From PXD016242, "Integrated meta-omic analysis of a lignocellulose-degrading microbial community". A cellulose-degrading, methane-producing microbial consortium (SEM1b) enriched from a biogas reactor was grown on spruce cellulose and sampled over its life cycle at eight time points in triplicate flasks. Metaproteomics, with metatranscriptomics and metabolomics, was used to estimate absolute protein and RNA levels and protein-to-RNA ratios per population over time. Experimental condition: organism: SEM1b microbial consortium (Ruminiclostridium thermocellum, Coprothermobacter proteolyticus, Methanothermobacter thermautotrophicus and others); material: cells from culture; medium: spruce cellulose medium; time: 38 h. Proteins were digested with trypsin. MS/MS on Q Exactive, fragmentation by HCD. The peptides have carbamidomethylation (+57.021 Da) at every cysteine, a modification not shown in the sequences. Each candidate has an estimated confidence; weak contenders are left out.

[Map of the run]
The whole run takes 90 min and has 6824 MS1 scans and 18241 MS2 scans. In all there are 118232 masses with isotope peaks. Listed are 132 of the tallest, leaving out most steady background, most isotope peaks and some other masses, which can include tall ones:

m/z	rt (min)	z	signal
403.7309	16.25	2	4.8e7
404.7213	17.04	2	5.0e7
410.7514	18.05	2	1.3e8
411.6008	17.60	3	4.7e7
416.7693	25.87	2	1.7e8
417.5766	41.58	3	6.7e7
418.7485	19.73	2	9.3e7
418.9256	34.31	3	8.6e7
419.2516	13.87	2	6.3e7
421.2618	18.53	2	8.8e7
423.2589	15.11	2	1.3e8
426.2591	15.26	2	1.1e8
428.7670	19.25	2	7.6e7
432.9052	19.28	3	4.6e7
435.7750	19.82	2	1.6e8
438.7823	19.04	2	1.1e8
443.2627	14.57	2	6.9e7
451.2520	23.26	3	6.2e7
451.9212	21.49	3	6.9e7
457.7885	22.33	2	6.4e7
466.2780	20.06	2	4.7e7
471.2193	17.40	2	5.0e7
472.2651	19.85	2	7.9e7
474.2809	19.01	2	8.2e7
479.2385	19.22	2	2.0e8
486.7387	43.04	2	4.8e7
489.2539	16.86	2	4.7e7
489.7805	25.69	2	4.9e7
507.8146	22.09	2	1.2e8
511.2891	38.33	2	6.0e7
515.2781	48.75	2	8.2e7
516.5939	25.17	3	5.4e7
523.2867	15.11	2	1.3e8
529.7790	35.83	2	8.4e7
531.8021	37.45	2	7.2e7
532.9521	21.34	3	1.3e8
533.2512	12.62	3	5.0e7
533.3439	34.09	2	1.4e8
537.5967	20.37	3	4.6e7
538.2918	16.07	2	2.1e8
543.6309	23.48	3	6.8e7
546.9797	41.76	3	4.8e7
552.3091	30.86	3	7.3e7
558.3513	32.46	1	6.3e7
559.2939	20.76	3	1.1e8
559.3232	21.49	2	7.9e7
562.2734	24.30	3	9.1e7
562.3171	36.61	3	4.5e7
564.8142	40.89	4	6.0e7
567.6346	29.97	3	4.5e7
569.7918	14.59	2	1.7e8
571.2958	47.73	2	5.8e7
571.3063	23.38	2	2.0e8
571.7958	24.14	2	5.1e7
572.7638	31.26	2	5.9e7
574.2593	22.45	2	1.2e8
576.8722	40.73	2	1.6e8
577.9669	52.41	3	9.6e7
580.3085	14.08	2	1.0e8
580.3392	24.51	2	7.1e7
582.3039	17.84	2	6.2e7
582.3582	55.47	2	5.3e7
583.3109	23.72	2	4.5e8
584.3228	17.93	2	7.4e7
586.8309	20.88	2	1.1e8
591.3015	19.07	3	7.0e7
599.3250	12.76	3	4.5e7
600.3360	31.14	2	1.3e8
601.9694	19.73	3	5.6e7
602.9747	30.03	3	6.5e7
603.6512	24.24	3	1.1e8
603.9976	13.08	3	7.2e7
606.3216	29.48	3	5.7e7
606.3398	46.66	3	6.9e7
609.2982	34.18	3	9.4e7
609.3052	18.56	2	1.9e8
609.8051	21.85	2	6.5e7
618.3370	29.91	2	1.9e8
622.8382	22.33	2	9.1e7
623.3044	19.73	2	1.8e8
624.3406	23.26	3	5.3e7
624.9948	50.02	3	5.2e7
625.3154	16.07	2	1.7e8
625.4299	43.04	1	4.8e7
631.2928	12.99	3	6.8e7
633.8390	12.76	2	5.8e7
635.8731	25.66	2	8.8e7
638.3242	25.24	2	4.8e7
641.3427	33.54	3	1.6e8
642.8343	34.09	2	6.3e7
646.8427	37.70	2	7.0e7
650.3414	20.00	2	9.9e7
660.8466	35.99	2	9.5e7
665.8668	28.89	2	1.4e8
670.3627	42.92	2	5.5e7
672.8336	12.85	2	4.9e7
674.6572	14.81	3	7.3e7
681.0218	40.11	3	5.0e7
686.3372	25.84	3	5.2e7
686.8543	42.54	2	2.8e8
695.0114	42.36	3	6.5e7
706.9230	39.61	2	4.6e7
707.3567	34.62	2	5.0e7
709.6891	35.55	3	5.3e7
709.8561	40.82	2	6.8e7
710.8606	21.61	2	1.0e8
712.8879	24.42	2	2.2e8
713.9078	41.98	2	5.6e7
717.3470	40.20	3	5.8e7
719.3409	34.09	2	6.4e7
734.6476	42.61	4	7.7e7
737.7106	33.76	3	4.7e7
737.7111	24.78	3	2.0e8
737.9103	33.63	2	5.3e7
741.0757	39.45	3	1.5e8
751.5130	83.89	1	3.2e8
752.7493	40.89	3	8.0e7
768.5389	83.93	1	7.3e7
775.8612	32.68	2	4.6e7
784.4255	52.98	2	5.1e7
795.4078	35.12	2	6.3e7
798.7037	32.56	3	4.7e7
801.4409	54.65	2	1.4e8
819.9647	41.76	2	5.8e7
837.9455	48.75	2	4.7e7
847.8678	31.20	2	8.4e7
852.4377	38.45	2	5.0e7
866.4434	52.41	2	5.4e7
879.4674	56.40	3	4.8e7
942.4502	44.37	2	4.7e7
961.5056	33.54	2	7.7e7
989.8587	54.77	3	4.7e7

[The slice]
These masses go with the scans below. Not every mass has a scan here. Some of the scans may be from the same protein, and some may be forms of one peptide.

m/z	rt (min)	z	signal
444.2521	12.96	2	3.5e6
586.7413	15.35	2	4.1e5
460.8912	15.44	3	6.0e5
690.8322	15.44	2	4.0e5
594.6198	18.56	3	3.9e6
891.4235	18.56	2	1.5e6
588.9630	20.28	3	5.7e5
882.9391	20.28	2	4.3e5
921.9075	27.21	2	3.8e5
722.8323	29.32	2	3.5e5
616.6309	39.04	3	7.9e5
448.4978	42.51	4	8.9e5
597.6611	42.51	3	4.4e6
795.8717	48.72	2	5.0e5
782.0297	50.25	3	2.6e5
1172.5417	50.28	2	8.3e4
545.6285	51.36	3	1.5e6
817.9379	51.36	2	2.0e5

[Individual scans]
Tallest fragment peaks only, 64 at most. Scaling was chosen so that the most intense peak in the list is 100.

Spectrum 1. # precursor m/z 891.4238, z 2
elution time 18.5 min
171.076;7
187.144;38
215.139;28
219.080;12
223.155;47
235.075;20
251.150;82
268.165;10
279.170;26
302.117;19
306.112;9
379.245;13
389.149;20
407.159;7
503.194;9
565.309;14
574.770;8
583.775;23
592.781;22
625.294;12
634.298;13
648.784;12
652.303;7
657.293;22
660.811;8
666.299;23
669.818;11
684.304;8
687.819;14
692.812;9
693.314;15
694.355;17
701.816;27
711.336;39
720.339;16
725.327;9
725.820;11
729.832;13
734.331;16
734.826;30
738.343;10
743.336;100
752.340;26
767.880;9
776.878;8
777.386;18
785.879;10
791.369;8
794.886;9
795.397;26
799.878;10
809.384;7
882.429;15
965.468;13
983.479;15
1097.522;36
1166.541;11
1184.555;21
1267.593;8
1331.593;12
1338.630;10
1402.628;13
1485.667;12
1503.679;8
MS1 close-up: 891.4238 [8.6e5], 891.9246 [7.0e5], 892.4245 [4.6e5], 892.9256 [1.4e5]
Ranking:
#1 HLKGEETSTNSM(ox)ATIF, confident, 99%
From: Isocitrate dehydrogenase [NADP] (Cthe_0285, A3DC45, Acetivibrio thermocellus)
Assigned peaks:
171.076;7 ?
187.144;38 TI-CO internal
215.139;28 TI internal
219.080;12 M(ox)A internal
223.155;47 a2+
235.075;20 SM(ox) internal
251.150;82 b2+
268.165;10 ?
279.170;26 y2+
302.117;19 ?
306.112;9 SM(ox)A internal
379.245;13 b3+
389.149;20 ?
407.159;7 SM(ox)AT internal
503.194;9 ?
565.309;14 b5+
574.770;8 ?
583.775;23 b11-H2O++
592.781;22 b11++
625.294;12 ?
634.298;13 ?
648.784;12 ?
652.303;7 ?
657.293;22 b12-H2O++
660.811;8 ?
666.299;23 b12++
669.818;11 ?
684.304;8 ?
687.819;14 ?
692.812;9 b13-H2O++
693.314;15 b13-H2O++ iso1
694.355;17 b6+
701.816;27 b13++
711.336;39 ?
720.339;16 ?
725.327;9 ?
725.820;11 ?
729.832;13 ?
734.331;16 ?
734.826;30 ?
738.343;10 ?
743.336;100 b14-H2O++
752.340;26 b14++
767.880;9 ?
776.878;8 ?
777.386;18 b7-H2O+
785.879;10 ?
791.369;8 ?
794.886;9 ?
795.397;26 b7+
799.878;10 b15-H2O++
809.384;7 ?
882.429;15 b8+
965.468;13 b9-H2O+
983.479;15 b9+
1097.522;36 b10+
1166.541;11 b11-H2O+
1184.555;21 b11+
1267.593;8 b12-CH4SO+
1331.593;12 b12+
1338.630;10 b13-CH4SO+
1402.628;13 b13+
1485.667;12 b14-H2O+
1503.679;8 b14+

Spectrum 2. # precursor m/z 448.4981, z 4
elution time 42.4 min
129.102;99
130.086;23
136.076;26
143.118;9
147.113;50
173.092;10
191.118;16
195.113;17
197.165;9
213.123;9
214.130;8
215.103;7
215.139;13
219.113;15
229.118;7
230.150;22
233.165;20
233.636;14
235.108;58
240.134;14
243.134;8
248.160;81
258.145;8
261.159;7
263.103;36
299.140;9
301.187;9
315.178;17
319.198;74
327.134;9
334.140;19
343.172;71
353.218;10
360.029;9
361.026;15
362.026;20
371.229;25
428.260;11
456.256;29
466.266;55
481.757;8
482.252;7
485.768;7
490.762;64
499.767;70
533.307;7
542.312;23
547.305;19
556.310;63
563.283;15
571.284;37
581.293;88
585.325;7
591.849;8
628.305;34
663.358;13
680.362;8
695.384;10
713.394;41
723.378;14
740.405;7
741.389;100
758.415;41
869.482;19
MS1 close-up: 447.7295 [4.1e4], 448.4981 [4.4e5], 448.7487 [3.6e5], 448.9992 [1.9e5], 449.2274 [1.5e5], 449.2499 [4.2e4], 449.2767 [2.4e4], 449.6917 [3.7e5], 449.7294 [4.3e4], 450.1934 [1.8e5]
Ranking:
#1 RGELDGIKELVDFATK, confident, 99%
From: Isocitrate dehydrogenase [NADP] (Cthe_0285, A3DC45, Acetivibrio thermocellus)
Assigned peaks:
129.102;99 y1-H2O+
130.086;23 y1-NH3+
136.076;26 ?
143.118;9 ?
147.113;50 y1+
173.092;10 AT internal
191.118;16 FA-CO internal
195.113;17 ?
197.165;9 ?
213.123;9 ?
214.130;8 b2+
215.103;7 VD internal
215.139;13 EL-CO internal
219.113;15 FA internal
229.118;7 LD internal
230.150;22 y2-H2O+
233.165;20 ?
233.636;14 y4++
235.108;58 DF-CO internal
240.134;14 KE-H2O internal
243.134;8 EL internal
248.160;81 y2+
258.145;8 KE internal
261.159;7 ?
263.103;36 DF internal
299.140;9 ?
301.187;9 y3-H2O+
315.178;17 a3+
319.198;74 y3+
327.134;9 ?
334.140;19 DFA internal
343.172;71 b3+
353.218;10 IKE-H2O internal
360.029;9 ?
361.026;15 ?
362.026;20 ?
371.229;25 IKE internal
428.260;11 a4+
456.256;29 b4+
466.266;55 y4+
481.757;8 ?
482.252;7 ?
485.768;7 ?
490.762;64 b9-H2O++
499.767;70 b9++
533.307;7 ?
542.312;23 ?
547.305;19 b10-H2O++
556.310;63 b10++
563.283;15 y5-H2O+
571.284;37 b5+
581.293;88 y5+
585.325;7 ?
591.849;8 ?
628.305;34 b6+
663.358;13 b12++
680.362;8 y6+
695.384;10 ?
713.394;41 a7+
723.378;14 b7-H2O+
740.405;7 ?
741.389;100 b7+
758.415;41 ?
869.482;19 b8+

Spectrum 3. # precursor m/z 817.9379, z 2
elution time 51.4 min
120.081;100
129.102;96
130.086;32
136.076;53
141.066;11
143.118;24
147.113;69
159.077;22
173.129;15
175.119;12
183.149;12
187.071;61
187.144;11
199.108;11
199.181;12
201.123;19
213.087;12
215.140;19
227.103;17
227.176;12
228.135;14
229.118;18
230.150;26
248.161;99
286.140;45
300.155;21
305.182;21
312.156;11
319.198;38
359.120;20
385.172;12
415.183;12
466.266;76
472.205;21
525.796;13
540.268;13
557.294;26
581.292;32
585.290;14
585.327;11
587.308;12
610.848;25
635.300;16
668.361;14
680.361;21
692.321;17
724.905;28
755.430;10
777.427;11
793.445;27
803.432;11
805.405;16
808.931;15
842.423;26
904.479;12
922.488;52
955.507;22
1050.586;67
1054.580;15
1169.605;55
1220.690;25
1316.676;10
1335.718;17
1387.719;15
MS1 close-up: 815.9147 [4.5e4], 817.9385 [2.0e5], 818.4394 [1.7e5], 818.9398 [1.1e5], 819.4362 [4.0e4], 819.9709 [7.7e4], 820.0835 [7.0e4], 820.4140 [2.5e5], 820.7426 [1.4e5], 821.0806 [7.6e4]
Against scan 2, the neutral mass is about 156.10 Da lighter. The peaks in common include that scan's y1+, y2+, y3+, y4+, y5+ and y6+. Moved by the same mass: scan 2's b3+ to 187.07 (b2+ here), b4+ to 300.16 (b3+ here), b5+ to 415.18 (b4+ here), b6+ to 472.21 (b5+ here), b7+ to 585.29 (b6+ here).
Ranking:
#1 GELDGIKELVDFATK, confident, 99%
From: Isocitrate dehydrogenase [NADP] (Cthe_0285, A3DC45, Acetivibrio thermocellus)
Assigned peaks:
120.081;100 F immonium
129.102;96 y1-H2O+
130.086;32 y1-NH3+
136.076;53 ?
141.066;11 ?
143.118;24 ?
147.113;69 y1+
159.077;22 a2+
173.129;15 ?
175.119;12 ?
183.149;12 ?
187.071;61 b2+
187.144;11 ?
199.108;11 ?
199.181;12 ?
201.123;19 LD-CO internal
213.087;12 ?
215.140;19 ?
227.103;17 ?
227.176;12 ?
228.135;14 ?
229.118;18 LD internal
230.150;26 y2-H2O+
248.161;99 y2+
286.140;45 LDG internal
300.155;21 b3+
305.182;21 ?
312.156;11 ?
319.198;38 y3+
359.120;20 ?
385.172;12 ?
415.183;12 b4+
466.266;76 y4+
472.205;21 b5+
525.796;13 y9++
540.268;13 ?
557.294;26 a6+
581.292;32 y5+
585.290;14 b6+
585.327;11 ?
587.308;12 ?
610.848;25 y11++
635.300;16 ?
668.361;14 y12++
680.361;21 y6+
692.321;17 ?
724.905;28 y13++
755.430;10 ?
777.427;11 ?
793.445;27 y7+
803.432;11 ?
805.405;16 ?
808.931;15 precursor-H2O++
842.423;26 b8+
904.479;12 y8-H2O+
922.488;52 y8+
955.507;22 b9+
1050.586;67 y9+
1054.580;15 b10+
1169.605;55 b11+
1220.690;25 y11+
1316.676;10 b12+
1335.718;17 y12+
1387.719;15 b13+

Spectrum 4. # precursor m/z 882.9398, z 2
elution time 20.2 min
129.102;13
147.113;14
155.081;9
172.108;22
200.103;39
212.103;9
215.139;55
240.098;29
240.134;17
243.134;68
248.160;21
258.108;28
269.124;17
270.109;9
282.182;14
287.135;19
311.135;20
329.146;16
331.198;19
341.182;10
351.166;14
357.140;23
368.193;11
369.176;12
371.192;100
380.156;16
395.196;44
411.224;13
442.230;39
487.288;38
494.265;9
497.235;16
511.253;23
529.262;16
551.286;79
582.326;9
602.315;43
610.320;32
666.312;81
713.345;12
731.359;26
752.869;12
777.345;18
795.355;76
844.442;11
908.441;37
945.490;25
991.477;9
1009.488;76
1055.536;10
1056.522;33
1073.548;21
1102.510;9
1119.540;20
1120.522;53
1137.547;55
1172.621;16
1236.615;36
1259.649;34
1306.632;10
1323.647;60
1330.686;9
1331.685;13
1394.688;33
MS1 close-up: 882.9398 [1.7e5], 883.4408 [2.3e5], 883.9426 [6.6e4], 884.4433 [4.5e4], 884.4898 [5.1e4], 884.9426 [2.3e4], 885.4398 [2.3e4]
Ranking:
#1 LEQASVQTIEN(deam)GVM(ox)TK, confident, 99%
From: Isocitrate dehydrogenase [NADP] (Cthe_0285, A3DC45, Acetivibrio thermocellus)
Assigned peaks:
129.102;13 y1-H2O+
147.113;14 y1+
155.081;9 ?
172.108;22 QA-CO internal
200.103;39 QA internal
212.103;9 ?
215.139;55 a2+
240.098;29 EQ-H2O internal
240.134;17 ?
243.134;68 b2+
248.160;21 y2+
258.108;28 EQ internal
269.124;17 QAS-H2O internal
270.109;9 ?
282.182;14 ?
287.135;19 QAS internal
311.135;20 EQA-H2O internal
329.146;16 EQA internal
331.198;19 y3-CH4SO+
341.182;10 ?
351.166;14 ?
357.140;23 ?
368.193;11 ?
369.176;12 ?
371.192;100 b3+
380.156;16 ?
395.196;44 y3+
411.224;13 ?
442.230;39 b4+
487.288;38 y5-CH4SO+
494.265;9 y4+
497.235;16 ?
511.253;23 b5-H2O+
529.262;16 b5+
551.286;79 y5+
582.326;9 ?
602.315;43 y6-CH4SO+
610.320;32 b6-H2O+
666.312;81 y6+
713.345;12 ?
731.359;26 y7-CH4SO+
752.869;12 y14-H2O++
777.345;18 y7-H2O+
795.355;76 y7+
844.442;11 y8-CH4SO+
908.441;37 y8+
945.490;25 y9-CH4SO+
991.477;9 y9-H2O+
1009.488;76 y9+
1055.536;10 ?
1056.522;33 ?
1073.548;21 y10-CH4SO+
1102.510;9 ?
1119.540;20 y10-H2O+
1120.522;53 y10-NH3+
1137.547;55 y10+
1172.621;16 y11-CH4SO+
1236.615;36 y11+
1259.649;34 y12-CH4SO+
1306.632;10 y12-NH3+
1323.647;60 y12+
1330.686;9 y13-CH4SO+
1331.685;13 y13-CH4SO+ iso1
1394.688;33 y13+

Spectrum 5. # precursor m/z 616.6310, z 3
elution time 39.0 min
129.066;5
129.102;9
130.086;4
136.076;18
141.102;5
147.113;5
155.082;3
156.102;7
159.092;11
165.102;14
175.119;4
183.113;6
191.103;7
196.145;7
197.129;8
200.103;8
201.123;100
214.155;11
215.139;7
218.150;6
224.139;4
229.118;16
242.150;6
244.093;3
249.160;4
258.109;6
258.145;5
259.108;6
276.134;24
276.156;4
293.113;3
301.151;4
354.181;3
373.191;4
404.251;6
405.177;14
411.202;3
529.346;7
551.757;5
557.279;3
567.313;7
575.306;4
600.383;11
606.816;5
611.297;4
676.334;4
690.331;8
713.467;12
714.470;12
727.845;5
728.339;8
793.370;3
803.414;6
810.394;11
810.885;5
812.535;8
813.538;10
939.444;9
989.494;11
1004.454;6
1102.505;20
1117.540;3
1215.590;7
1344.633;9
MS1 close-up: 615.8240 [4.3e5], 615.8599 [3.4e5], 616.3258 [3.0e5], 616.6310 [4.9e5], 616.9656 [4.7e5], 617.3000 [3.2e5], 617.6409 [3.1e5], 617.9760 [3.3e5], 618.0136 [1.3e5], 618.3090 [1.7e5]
Ranking:
#1 DIFQEIYENEYKEK, confident, 99%
From: Isocitrate dehydrogenase [NADP] (Cthe_0285, A3DC45, Acetivibrio thermocellus)
Assigned peaks:
129.066;5 ?
129.102;9 y1-H2O+
130.086;4 y1-NH3+
136.076;18 Y immonium
141.102;5 ?
147.113;5 y1+
155.082;3 ?
156.102;7 ?
159.092;11 ?
165.102;14 ?
175.119;4 ?
183.113;6 ?
191.103;7 ?
196.145;7 ?
197.129;8 ?
200.103;8 ?
201.123;100 a2+
214.155;11 ?
215.139;7 ?
218.150;6 ?
224.139;4 ?
229.118;16 b2+
242.150;6 ?
244.093;3 EN internal
249.160;4 ?
258.109;6 QE internal
258.145;5 y2-H2O+
259.108;6 ?
276.134;24 FQ internal
276.156;4 y2+
293.113;3 YE internal
301.151;4 ?
354.181;3 ?
373.191;4 ?
404.251;6 y3+
405.177;14 FQE internal
411.202;3 ?
529.346;7 ?
551.757;5 y8++
557.279;3 ?
567.313;7 y4+
575.306;4 ?
600.383;11 ?
606.816;5 ?
611.297;4 ?
676.334;4 ?
690.331;8 ?
713.467;12 ?
714.470;12 ?
727.845;5 y11-H2O++
728.339;8 y11-NH3++
793.370;3 y6-NH3+
803.414;6 ?
810.394;11 y6+
810.885;5 ?
812.535;8 ?
813.538;10 ?
939.444;9 y7+
989.494;11 ?
1004.454;6 ?
1102.505;20 y8+
1117.540;3 ?
1215.590;7 y9+
1344.633;9 y10+

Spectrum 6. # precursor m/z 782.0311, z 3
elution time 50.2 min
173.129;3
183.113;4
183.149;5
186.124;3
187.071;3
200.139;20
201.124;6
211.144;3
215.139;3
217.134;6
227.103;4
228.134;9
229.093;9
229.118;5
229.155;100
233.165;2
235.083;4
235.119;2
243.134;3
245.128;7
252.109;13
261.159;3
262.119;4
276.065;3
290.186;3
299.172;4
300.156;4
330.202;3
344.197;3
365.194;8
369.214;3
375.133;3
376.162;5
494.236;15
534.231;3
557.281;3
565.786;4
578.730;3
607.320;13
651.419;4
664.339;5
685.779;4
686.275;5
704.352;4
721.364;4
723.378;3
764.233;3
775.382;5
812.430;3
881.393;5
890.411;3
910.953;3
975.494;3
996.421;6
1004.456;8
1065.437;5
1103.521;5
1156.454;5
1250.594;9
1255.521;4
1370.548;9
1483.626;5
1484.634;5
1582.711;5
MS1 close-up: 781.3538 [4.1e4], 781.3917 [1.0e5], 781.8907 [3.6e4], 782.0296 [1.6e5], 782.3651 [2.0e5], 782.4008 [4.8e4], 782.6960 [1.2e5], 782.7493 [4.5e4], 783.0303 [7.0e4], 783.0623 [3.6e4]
Ranking:
#1 NHLEIGGCDCVDLVNNFGTPL, confident, 99%
From: Diaminopimelate decarboxylase (lysA, A3DD89, Acetivibrio thermocellus)
Assigned peaks:
173.129;3 ?
183.113;4 ?
183.149;5 ?
186.124;3 ?
187.071;3 ?
200.139;20 ?
201.124;6 DL-CO internal
211.144;3 y2-H2O+
215.139;3 LE-CO internal
217.134;6 ?
227.103;4 ?
228.134;9 IGG internal
229.093;9 NN internal
229.118;5 DL internal
229.155;100 y2+
233.165;2 ?
235.083;4 b2-NH3+
235.119;2 ?
243.134;3 LE internal
245.128;7 ?
252.109;13 b2+
261.159;3 ?
262.119;4 NF internal
276.065;3 CD internal
290.186;3 ?
299.172;4 ?
300.156;4 EIG internal
330.202;3 y3+
344.197;3 ?
365.194;8 b3+
369.214;3 y4-H2O+
375.133;3 DCV internal
376.162;5 NNF internal
494.236;15 b4+
534.231;3 ?
557.281;3 ?
565.786;4 ?
578.730;3 b10++
607.320;13 b5+
651.419;4 ?
664.339;5 b6+
685.779;4 b12++
686.275;5 b12++ iso1
704.352;4 ?
721.364;4 b7+
723.378;3 ?
764.233;3 ?
775.382;5 ?
812.430;3 ?
881.393;5 b8+
890.411;3 ?
910.953;3 ?
975.494;3 ?
996.421;6 b9+
1004.456;8 ?
1065.437;5 ?
1103.521;5 ?
1156.454;5 b10+
1250.594;9 ?
1255.521;4 b11+
1370.548;9 b12+
1483.626;5 b13+
1484.634;5 b13+ iso1
1582.711;5 b14+

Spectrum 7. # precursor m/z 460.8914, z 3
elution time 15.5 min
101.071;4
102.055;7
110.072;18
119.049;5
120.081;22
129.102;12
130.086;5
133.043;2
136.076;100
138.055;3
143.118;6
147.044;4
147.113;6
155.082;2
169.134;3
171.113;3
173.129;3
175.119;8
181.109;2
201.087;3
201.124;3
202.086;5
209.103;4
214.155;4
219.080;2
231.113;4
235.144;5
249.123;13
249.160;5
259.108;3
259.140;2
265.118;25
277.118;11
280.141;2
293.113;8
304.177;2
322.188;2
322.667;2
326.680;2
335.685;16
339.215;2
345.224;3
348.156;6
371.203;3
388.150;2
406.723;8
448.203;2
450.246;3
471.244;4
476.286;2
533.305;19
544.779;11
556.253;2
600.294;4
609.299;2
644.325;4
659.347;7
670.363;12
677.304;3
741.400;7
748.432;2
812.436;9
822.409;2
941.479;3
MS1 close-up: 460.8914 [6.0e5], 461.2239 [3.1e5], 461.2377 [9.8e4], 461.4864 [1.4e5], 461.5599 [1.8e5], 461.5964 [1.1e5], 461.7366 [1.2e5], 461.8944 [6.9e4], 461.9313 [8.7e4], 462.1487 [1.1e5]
Ranking:
#1 YEFEAAHGTVTR, confident, 99%
From: Isocitrate dehydrogenase [NADP] (Cthe_0285, A3DC45, Acetivibrio thermocellus)
Assigned peaks:
101.071;4 ?
102.055;7 E immonium
110.072;18 H immonium
119.049;5 ?
120.081;22 F immonium
129.102;12 ?
130.086;5 ?
133.043;2 ?
136.076;100 Y immonium
138.055;3 ?
143.118;6 ?
147.044;4 ?
147.113;6 ?
155.082;2 ?
169.134;3 ?
171.113;3 ?
173.129;3 TV-CO internal
175.119;8 y1+
181.109;2 AH-CO internal
201.087;3 EA internal
201.124;3 TV internal
202.086;5 ?
209.103;4 AH internal
214.155;4 ?
219.080;2 ?
231.113;4 ?
235.144;5 ?
249.123;13 EF-CO internal
249.160;5 ?
259.108;3 EF-H2O internal
259.140;2 y2-NH3+
265.118;25 a2+
277.118;11 EF internal
280.141;2 AAH internal
293.113;8 b2+
304.177;2 ?
322.188;2 ?
322.667;2 ?
326.680;2 y6-H2O++
335.685;16 y6++
339.215;2 ?
345.224;3 ?
348.156;6 FEA internal
371.203;3 y7++
388.150;2 ?
406.723;8 y8++
448.203;2 ?
450.246;3 ?
471.244;4 y9++
476.286;2 y4+
533.305;19 y5+
544.779;11 y10++
556.253;2 ?
600.294;4 y11-H2O++
609.299;2 y11++
644.325;4 ?
659.347;7 ?
670.363;12 y6+
677.304;3 ?
741.400;7 y7+
748.432;2 ?
812.436;9 y8+
822.409;2 ?
941.479;3 y9+

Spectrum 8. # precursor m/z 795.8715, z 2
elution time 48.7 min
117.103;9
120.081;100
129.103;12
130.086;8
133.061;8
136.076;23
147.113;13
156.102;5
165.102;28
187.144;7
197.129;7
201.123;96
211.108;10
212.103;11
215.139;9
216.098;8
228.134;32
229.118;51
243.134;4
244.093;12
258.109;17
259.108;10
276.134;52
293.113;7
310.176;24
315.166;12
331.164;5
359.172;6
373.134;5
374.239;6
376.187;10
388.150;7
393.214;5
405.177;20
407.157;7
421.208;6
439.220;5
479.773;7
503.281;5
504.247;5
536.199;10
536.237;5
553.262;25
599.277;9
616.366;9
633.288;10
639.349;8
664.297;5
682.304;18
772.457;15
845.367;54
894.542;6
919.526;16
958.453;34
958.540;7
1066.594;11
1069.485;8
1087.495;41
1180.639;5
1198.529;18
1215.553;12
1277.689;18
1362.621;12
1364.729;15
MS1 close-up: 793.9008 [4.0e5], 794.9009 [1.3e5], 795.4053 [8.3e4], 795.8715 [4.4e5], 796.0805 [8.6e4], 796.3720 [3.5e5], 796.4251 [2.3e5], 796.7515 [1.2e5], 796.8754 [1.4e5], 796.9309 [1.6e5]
Compared with scan 5, this peptide measures about 257.14 Da lighter. The peaks in common include scan 5's b2+ and y1+. Moved by the same mass: scan 5's y4+ to 310.18 (y2+ here), y6+ to 553.26 (y4+ here), y7+ to 682.30 (y5+ here), y8+ to 845.37 (y6+ here), y9+ to 958.45 (y7+ here).
Ranking:
#1 DIFQEIYENEYK, confident, 99%
From: Isocitrate dehydrogenase [NADP] (Cthe_0285, A3DC45, Acetivibrio thermocellus)
Assigned peaks:
117.103;9 ?
120.081;100 F immonium
129.103;12 y1-H2O+
130.086;8 y1-NH3+
133.061;8 ?
136.076;23 Y immonium
147.113;13 y1+
156.102;5 ?
165.102;28 ?
187.144;7 ?
197.129;7 ?
201.123;96 a2+
211.108;10 b2-H2O+
212.103;11 ?
215.139;9 EI-CO internal
216.098;8 EN-CO internal
228.134;32 ?
229.118;51 b2+
243.134;4 EI internal
244.093;12 EN internal
258.109;17 QE internal
259.108;10 ?
276.134;52 FQ internal
293.113;7 YE internal
310.176;24 y2+
315.166;12 ?
331.164;5 ?
359.172;6 ?
373.134;5 ENE internal
374.239;6 ?
376.187;10 b3+
388.150;7 ?
393.214;5 ?
405.177;20 FQE internal
407.157;7 YEN internal
421.208;6 y3-H2O+
439.220;5 y3+
479.773;7 ?
503.281;5 ?
504.247;5 b4+
536.199;10 YENE internal
536.237;5 y4-NH3+
553.262;25 y4+
599.277;9 y9-H2O++
616.366;9 ?
633.288;10 b5+
639.349;8 ?
664.297;5 y5-H2O+
682.304;18 y5+
772.457;15 ?
845.367;54 y6+
894.542;6 ?
919.526;16 ?
958.453;34 y7+
958.540;7 ?
1066.594;11 ?
1069.485;8 y8-H2O+
1087.495;41 y8+
1180.639;5 ?
1198.529;18 y9-NH3+
1215.553;12 y9+
1277.689;18 ?
1362.621;12 y10+
1364.729;15 ?

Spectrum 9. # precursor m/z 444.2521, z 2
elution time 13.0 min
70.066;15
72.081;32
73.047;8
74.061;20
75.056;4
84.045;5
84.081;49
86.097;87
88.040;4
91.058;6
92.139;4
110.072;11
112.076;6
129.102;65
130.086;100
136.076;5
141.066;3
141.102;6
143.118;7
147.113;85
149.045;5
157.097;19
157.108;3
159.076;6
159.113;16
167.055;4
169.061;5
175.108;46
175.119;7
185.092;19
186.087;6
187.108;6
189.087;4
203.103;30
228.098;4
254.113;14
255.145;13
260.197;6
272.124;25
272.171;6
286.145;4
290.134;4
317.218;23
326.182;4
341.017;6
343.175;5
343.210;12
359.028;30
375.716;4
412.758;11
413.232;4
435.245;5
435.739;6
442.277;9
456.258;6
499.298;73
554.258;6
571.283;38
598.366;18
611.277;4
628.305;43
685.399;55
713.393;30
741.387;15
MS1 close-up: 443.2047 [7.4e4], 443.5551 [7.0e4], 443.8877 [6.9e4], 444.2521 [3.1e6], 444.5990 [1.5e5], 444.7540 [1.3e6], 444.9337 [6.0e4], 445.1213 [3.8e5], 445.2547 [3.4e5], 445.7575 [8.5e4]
Compared with scan 2, the neutral mass is about 903.47 Da lighter. The peaks in common include that scan's b3+, b4+, b5+, b6+, b7+ and y1+.
Ranking:
#1 RGELDGIK, confident, 98%
From: Isocitrate dehydrogenase [NADP] (Cthe_0285, A3DC45, Acetivibrio thermocellus)
Assigned peaks:
70.066;15 ?
72.081;32 ?
73.047;8 ?
74.061;20 ?
75.056;4 ?
84.045;5 E-H2O immonium
84.081;49 K-NH3 immonium
86.097;87 L/I immonium
88.040;4 D immonium
91.058;6 ?
92.139;4 ?
110.072;11 ?
112.076;6 ?
129.102;65 y1-H2O+
130.086;100 y1-NH3+
136.076;5 ?
141.066;3 ?
141.102;6 ?
143.118;7 ?
147.113;85 y1+
149.045;5 ?
157.097;19 ?
157.108;3 ?
159.076;6 ?
159.113;16 ?
167.055;4 ?
169.061;5 ?
175.108;46 ?
175.119;7 ?
185.092;19 ?
186.087;6 ?
187.108;6 ?
189.087;4 ?
203.103;30 ?
228.098;4 ?
254.113;14 ?
255.145;13 ?
260.197;6 y2+
272.124;25 ?
272.171;6 ?
286.145;4 b5++
290.134;4 ?
317.218;23 y3+
326.182;4 ?
341.017;6 ?
343.175;5 b3+
343.210;12 ?
359.028;30 ?
375.716;4 ?
412.758;11 ?
413.232;4 ?
435.245;5 precursor-H2O++
435.739;6 precursor-NH3++
442.277;9 ?
456.258;6 b4+
499.298;73 ?
554.258;6 b5-NH3+
571.283;38 b5+
598.366;18 ?
611.277;4 b6-NH3+
628.305;43 b6+
685.399;55 ?
713.393;30 a7+
741.387;15 b7+

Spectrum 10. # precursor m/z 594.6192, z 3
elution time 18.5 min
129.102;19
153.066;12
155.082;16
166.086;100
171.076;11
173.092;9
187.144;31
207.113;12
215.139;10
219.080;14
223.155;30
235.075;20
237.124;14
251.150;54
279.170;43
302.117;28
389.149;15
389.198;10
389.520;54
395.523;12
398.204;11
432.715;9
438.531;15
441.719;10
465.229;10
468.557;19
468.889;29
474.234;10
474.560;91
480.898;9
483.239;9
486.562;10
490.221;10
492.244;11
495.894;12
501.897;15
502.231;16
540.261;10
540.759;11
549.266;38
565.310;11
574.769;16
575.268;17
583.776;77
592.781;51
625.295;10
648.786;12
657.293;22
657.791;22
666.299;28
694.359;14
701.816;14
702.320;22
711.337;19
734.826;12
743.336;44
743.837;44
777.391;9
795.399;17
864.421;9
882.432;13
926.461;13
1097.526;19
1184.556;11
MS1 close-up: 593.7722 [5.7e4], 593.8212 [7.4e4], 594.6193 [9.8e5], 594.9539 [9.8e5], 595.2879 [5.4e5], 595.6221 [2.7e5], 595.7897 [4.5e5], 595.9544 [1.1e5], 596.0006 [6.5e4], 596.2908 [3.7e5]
The same neutral mass as scan 1, at another charge and at about the same time. The peaks in common include that scan's b7+, b8+, b10+, b11+, b11++, b12++, b13++ and y2+.
Ranking:
#1 HLKGEETSTNSM(ox)ATIF, confident, 99%
From: Isocitrate dehydrogenase [NADP] (Cthe_0285, A3DC45, Acetivibrio thermocellus)
Assigned peaks:
129.102;19 ?
153.066;12 ?
155.082;16 AT-H2O internal
166.086;100 y1+
171.076;11 ?
173.092;9 AT internal
187.144;31 TI-CO internal
207.113;12 ?
215.139;10 TI internal
219.080;14 M(ox)A internal
223.155;30 a2+
235.075;20 SM(ox) internal
237.124;14 ?
251.150;54 b2+
279.170;43 y2+
302.117;28 ?
389.149;15 ?
389.198;10 b7-H2O++
389.520;54 ?
395.523;12 ?
398.204;11 b7++
432.715;9 b8-H2O++
438.531;15 ?
441.719;10 b8++
465.229;10 ?
468.557;19 ?
468.889;29 ?
474.234;10 ?
474.560;91 ?
480.898;9 ?
483.239;9 b9-H2O++
486.562;10 ?
490.221;10 ?
492.244;11 b9++
495.894;12 ?
501.897;15 ?
502.231;16 ?
540.261;10 b10-H2O++
540.759;11 b10-H2O++ iso1
549.266;38 b10++
565.310;11 b5+
574.769;16 ?
575.268;17 ?
583.776;77 b11-H2O++
592.781;51 b11++
625.295;10 ?
648.786;12 ?
657.293;22 b12-H2O++
657.791;22 b12-NH3++
666.299;28 b12++
694.359;14 b6+
701.816;14 b13++
702.320;22 b13++ iso1
711.337;19 ?
734.826;12 ?
743.336;44 b14-H2O++
743.837;44 b14-H2O++ iso1
777.391;9 b7-H2O+
795.399;17 b7+
864.421;9 b8-H2O+
882.432;13 b8+
926.461;13 ?
1097.526;19 b10+
1184.556;11 b11+

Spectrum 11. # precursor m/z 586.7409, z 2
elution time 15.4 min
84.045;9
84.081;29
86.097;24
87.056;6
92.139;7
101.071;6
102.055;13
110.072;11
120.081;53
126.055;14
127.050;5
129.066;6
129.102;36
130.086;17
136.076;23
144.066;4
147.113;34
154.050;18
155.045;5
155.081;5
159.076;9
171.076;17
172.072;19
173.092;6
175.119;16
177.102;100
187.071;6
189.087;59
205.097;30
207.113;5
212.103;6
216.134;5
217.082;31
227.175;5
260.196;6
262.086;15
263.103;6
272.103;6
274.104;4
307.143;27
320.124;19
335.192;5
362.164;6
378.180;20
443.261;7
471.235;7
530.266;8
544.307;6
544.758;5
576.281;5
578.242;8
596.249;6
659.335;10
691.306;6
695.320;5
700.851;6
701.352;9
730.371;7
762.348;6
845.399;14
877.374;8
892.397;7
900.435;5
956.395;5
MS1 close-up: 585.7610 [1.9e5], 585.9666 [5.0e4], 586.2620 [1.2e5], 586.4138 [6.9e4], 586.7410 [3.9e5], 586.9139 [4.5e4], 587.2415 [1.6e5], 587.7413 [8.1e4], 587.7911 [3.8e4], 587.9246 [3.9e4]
Ranking:
#1 SEGGM(ox)VW(diox)ACK, fairly confident, 90%
From: Isocitrate dehydrogenase [NADP] (Cthe_0285, A3DC45, Acetivibrio thermocellus)
Assigned peaks:
84.045;9 E-H2O immonium
84.081;29 K-NH3 immonium
86.097;24 ?
87.056;6 ?
92.139;7 ?
101.071;6 ?
102.055;13 E immonium
110.072;11 ?
120.081;53 ?
126.055;14 ?
127.050;5 ?
129.066;6 ?
129.102;36 y1-H2O+
130.086;17 y1-NH3+
136.076;23 ?
144.066;4 ?
147.113;34 y1+
154.050;18 ?
155.045;5 ?
155.081;5 ?
159.076;9 ?
171.076;17 ?
172.072;19 ?
173.092;6 ?
175.119;16 ?
177.102;100 ?
187.071;6 ?
189.087;59 a2+
205.097;30 ?
207.113;5 ?
212.103;6 ?
216.134;5 ?
217.082;31 b2+
227.175;5 ?
260.196;6 ?
262.086;15 GGM(ox) internal
263.103;6 ?
272.103;6 ?
274.104;4 b3+
307.143;27 y2+
320.124;19 ?
335.192;5 ?
362.164;6 ?
378.180;20 y3+
443.261;7 ?
471.235;7 ?
530.266;8 ?
544.307;6 ?
544.758;5 ?
576.281;5 ?
578.242;8 y4-H2O+
596.249;6 y4+
659.335;10 ?
691.306;6 ?
695.320;5 y5+
700.851;6 ?
701.352;9 ?
730.371;7 ?
762.348;6 ?
845.399;14 ?
877.374;8 ?
892.397;7 y8-CH4SO+
900.435;5 ?
956.395;5 y8+

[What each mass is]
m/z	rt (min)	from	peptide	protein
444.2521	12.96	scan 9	RGELDGIK	Isocitrate dehydrogenase [NADP] (A3DC45)
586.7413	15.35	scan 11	SEGGM(ox)VW(diox)ACK	Isocitrate dehydrogenase [NADP] (A3DC45)
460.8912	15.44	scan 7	YEFEAAHGTVTR	Isocitrate dehydrogenase [NADP] (A3DC45)
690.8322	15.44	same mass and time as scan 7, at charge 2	YEFEAAHGTVTR	Isocitrate dehydrogenase [NADP] (A3DC45)
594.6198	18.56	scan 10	HLKGEETSTNSM(ox)ATIF	Isocitrate dehydrogenase [NADP] (A3DC45)
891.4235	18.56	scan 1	HLKGEETSTNSM(ox)ATIF	Isocitrate dehydrogenase [NADP] (A3DC45)
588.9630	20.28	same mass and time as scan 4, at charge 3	LEQASVQTIEN(deam)GVM(ox)TK	Isocitrate dehydrogenase [NADP] (A3DC45)
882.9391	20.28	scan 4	LEQASVQTIEN(deam)GVM(ox)TK	Isocitrate dehydrogenase [NADP] (A3DC45)
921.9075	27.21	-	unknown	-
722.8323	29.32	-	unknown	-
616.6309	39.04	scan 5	DIFQEIYENEYKEK	Isocitrate dehydrogenase [NADP] (A3DC45)
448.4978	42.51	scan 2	RGELDGIKELVDFATK	Isocitrate dehydrogenase [NADP] (A3DC45)
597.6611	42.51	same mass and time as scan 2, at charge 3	RGELDGIKELVDFATK	Isocitrate dehydrogenase [NADP] (A3DC45)
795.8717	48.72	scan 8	DIFQEIYENEYK	Isocitrate dehydrogenase [NADP] (A3DC45)
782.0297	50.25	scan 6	NHLEIGGCDCVDLVNNFGTPL	lysA
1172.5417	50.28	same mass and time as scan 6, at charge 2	NHLEIGGCDCVDLVNNFGTPL	lysA
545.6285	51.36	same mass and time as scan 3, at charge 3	GELDGIKELVDFATK	Isocitrate dehydrogenase [NADP] (A3DC45)
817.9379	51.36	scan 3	GELDGIKELVDFATK	Isocitrate dehydrogenase [NADP] (A3DC45)

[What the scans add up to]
- Scans 1, 2, 3, 4, 5, 7, 8, 9, 10 and 11: 9 peptides of Isocitrate dehydrogenase [NADP] (Cthe_0285, A3DC45, Acetivibrio thermocellus). These scans cover residues 223-236, 259-268, 300-311, 316-331 and 340-371 of its 402 residues.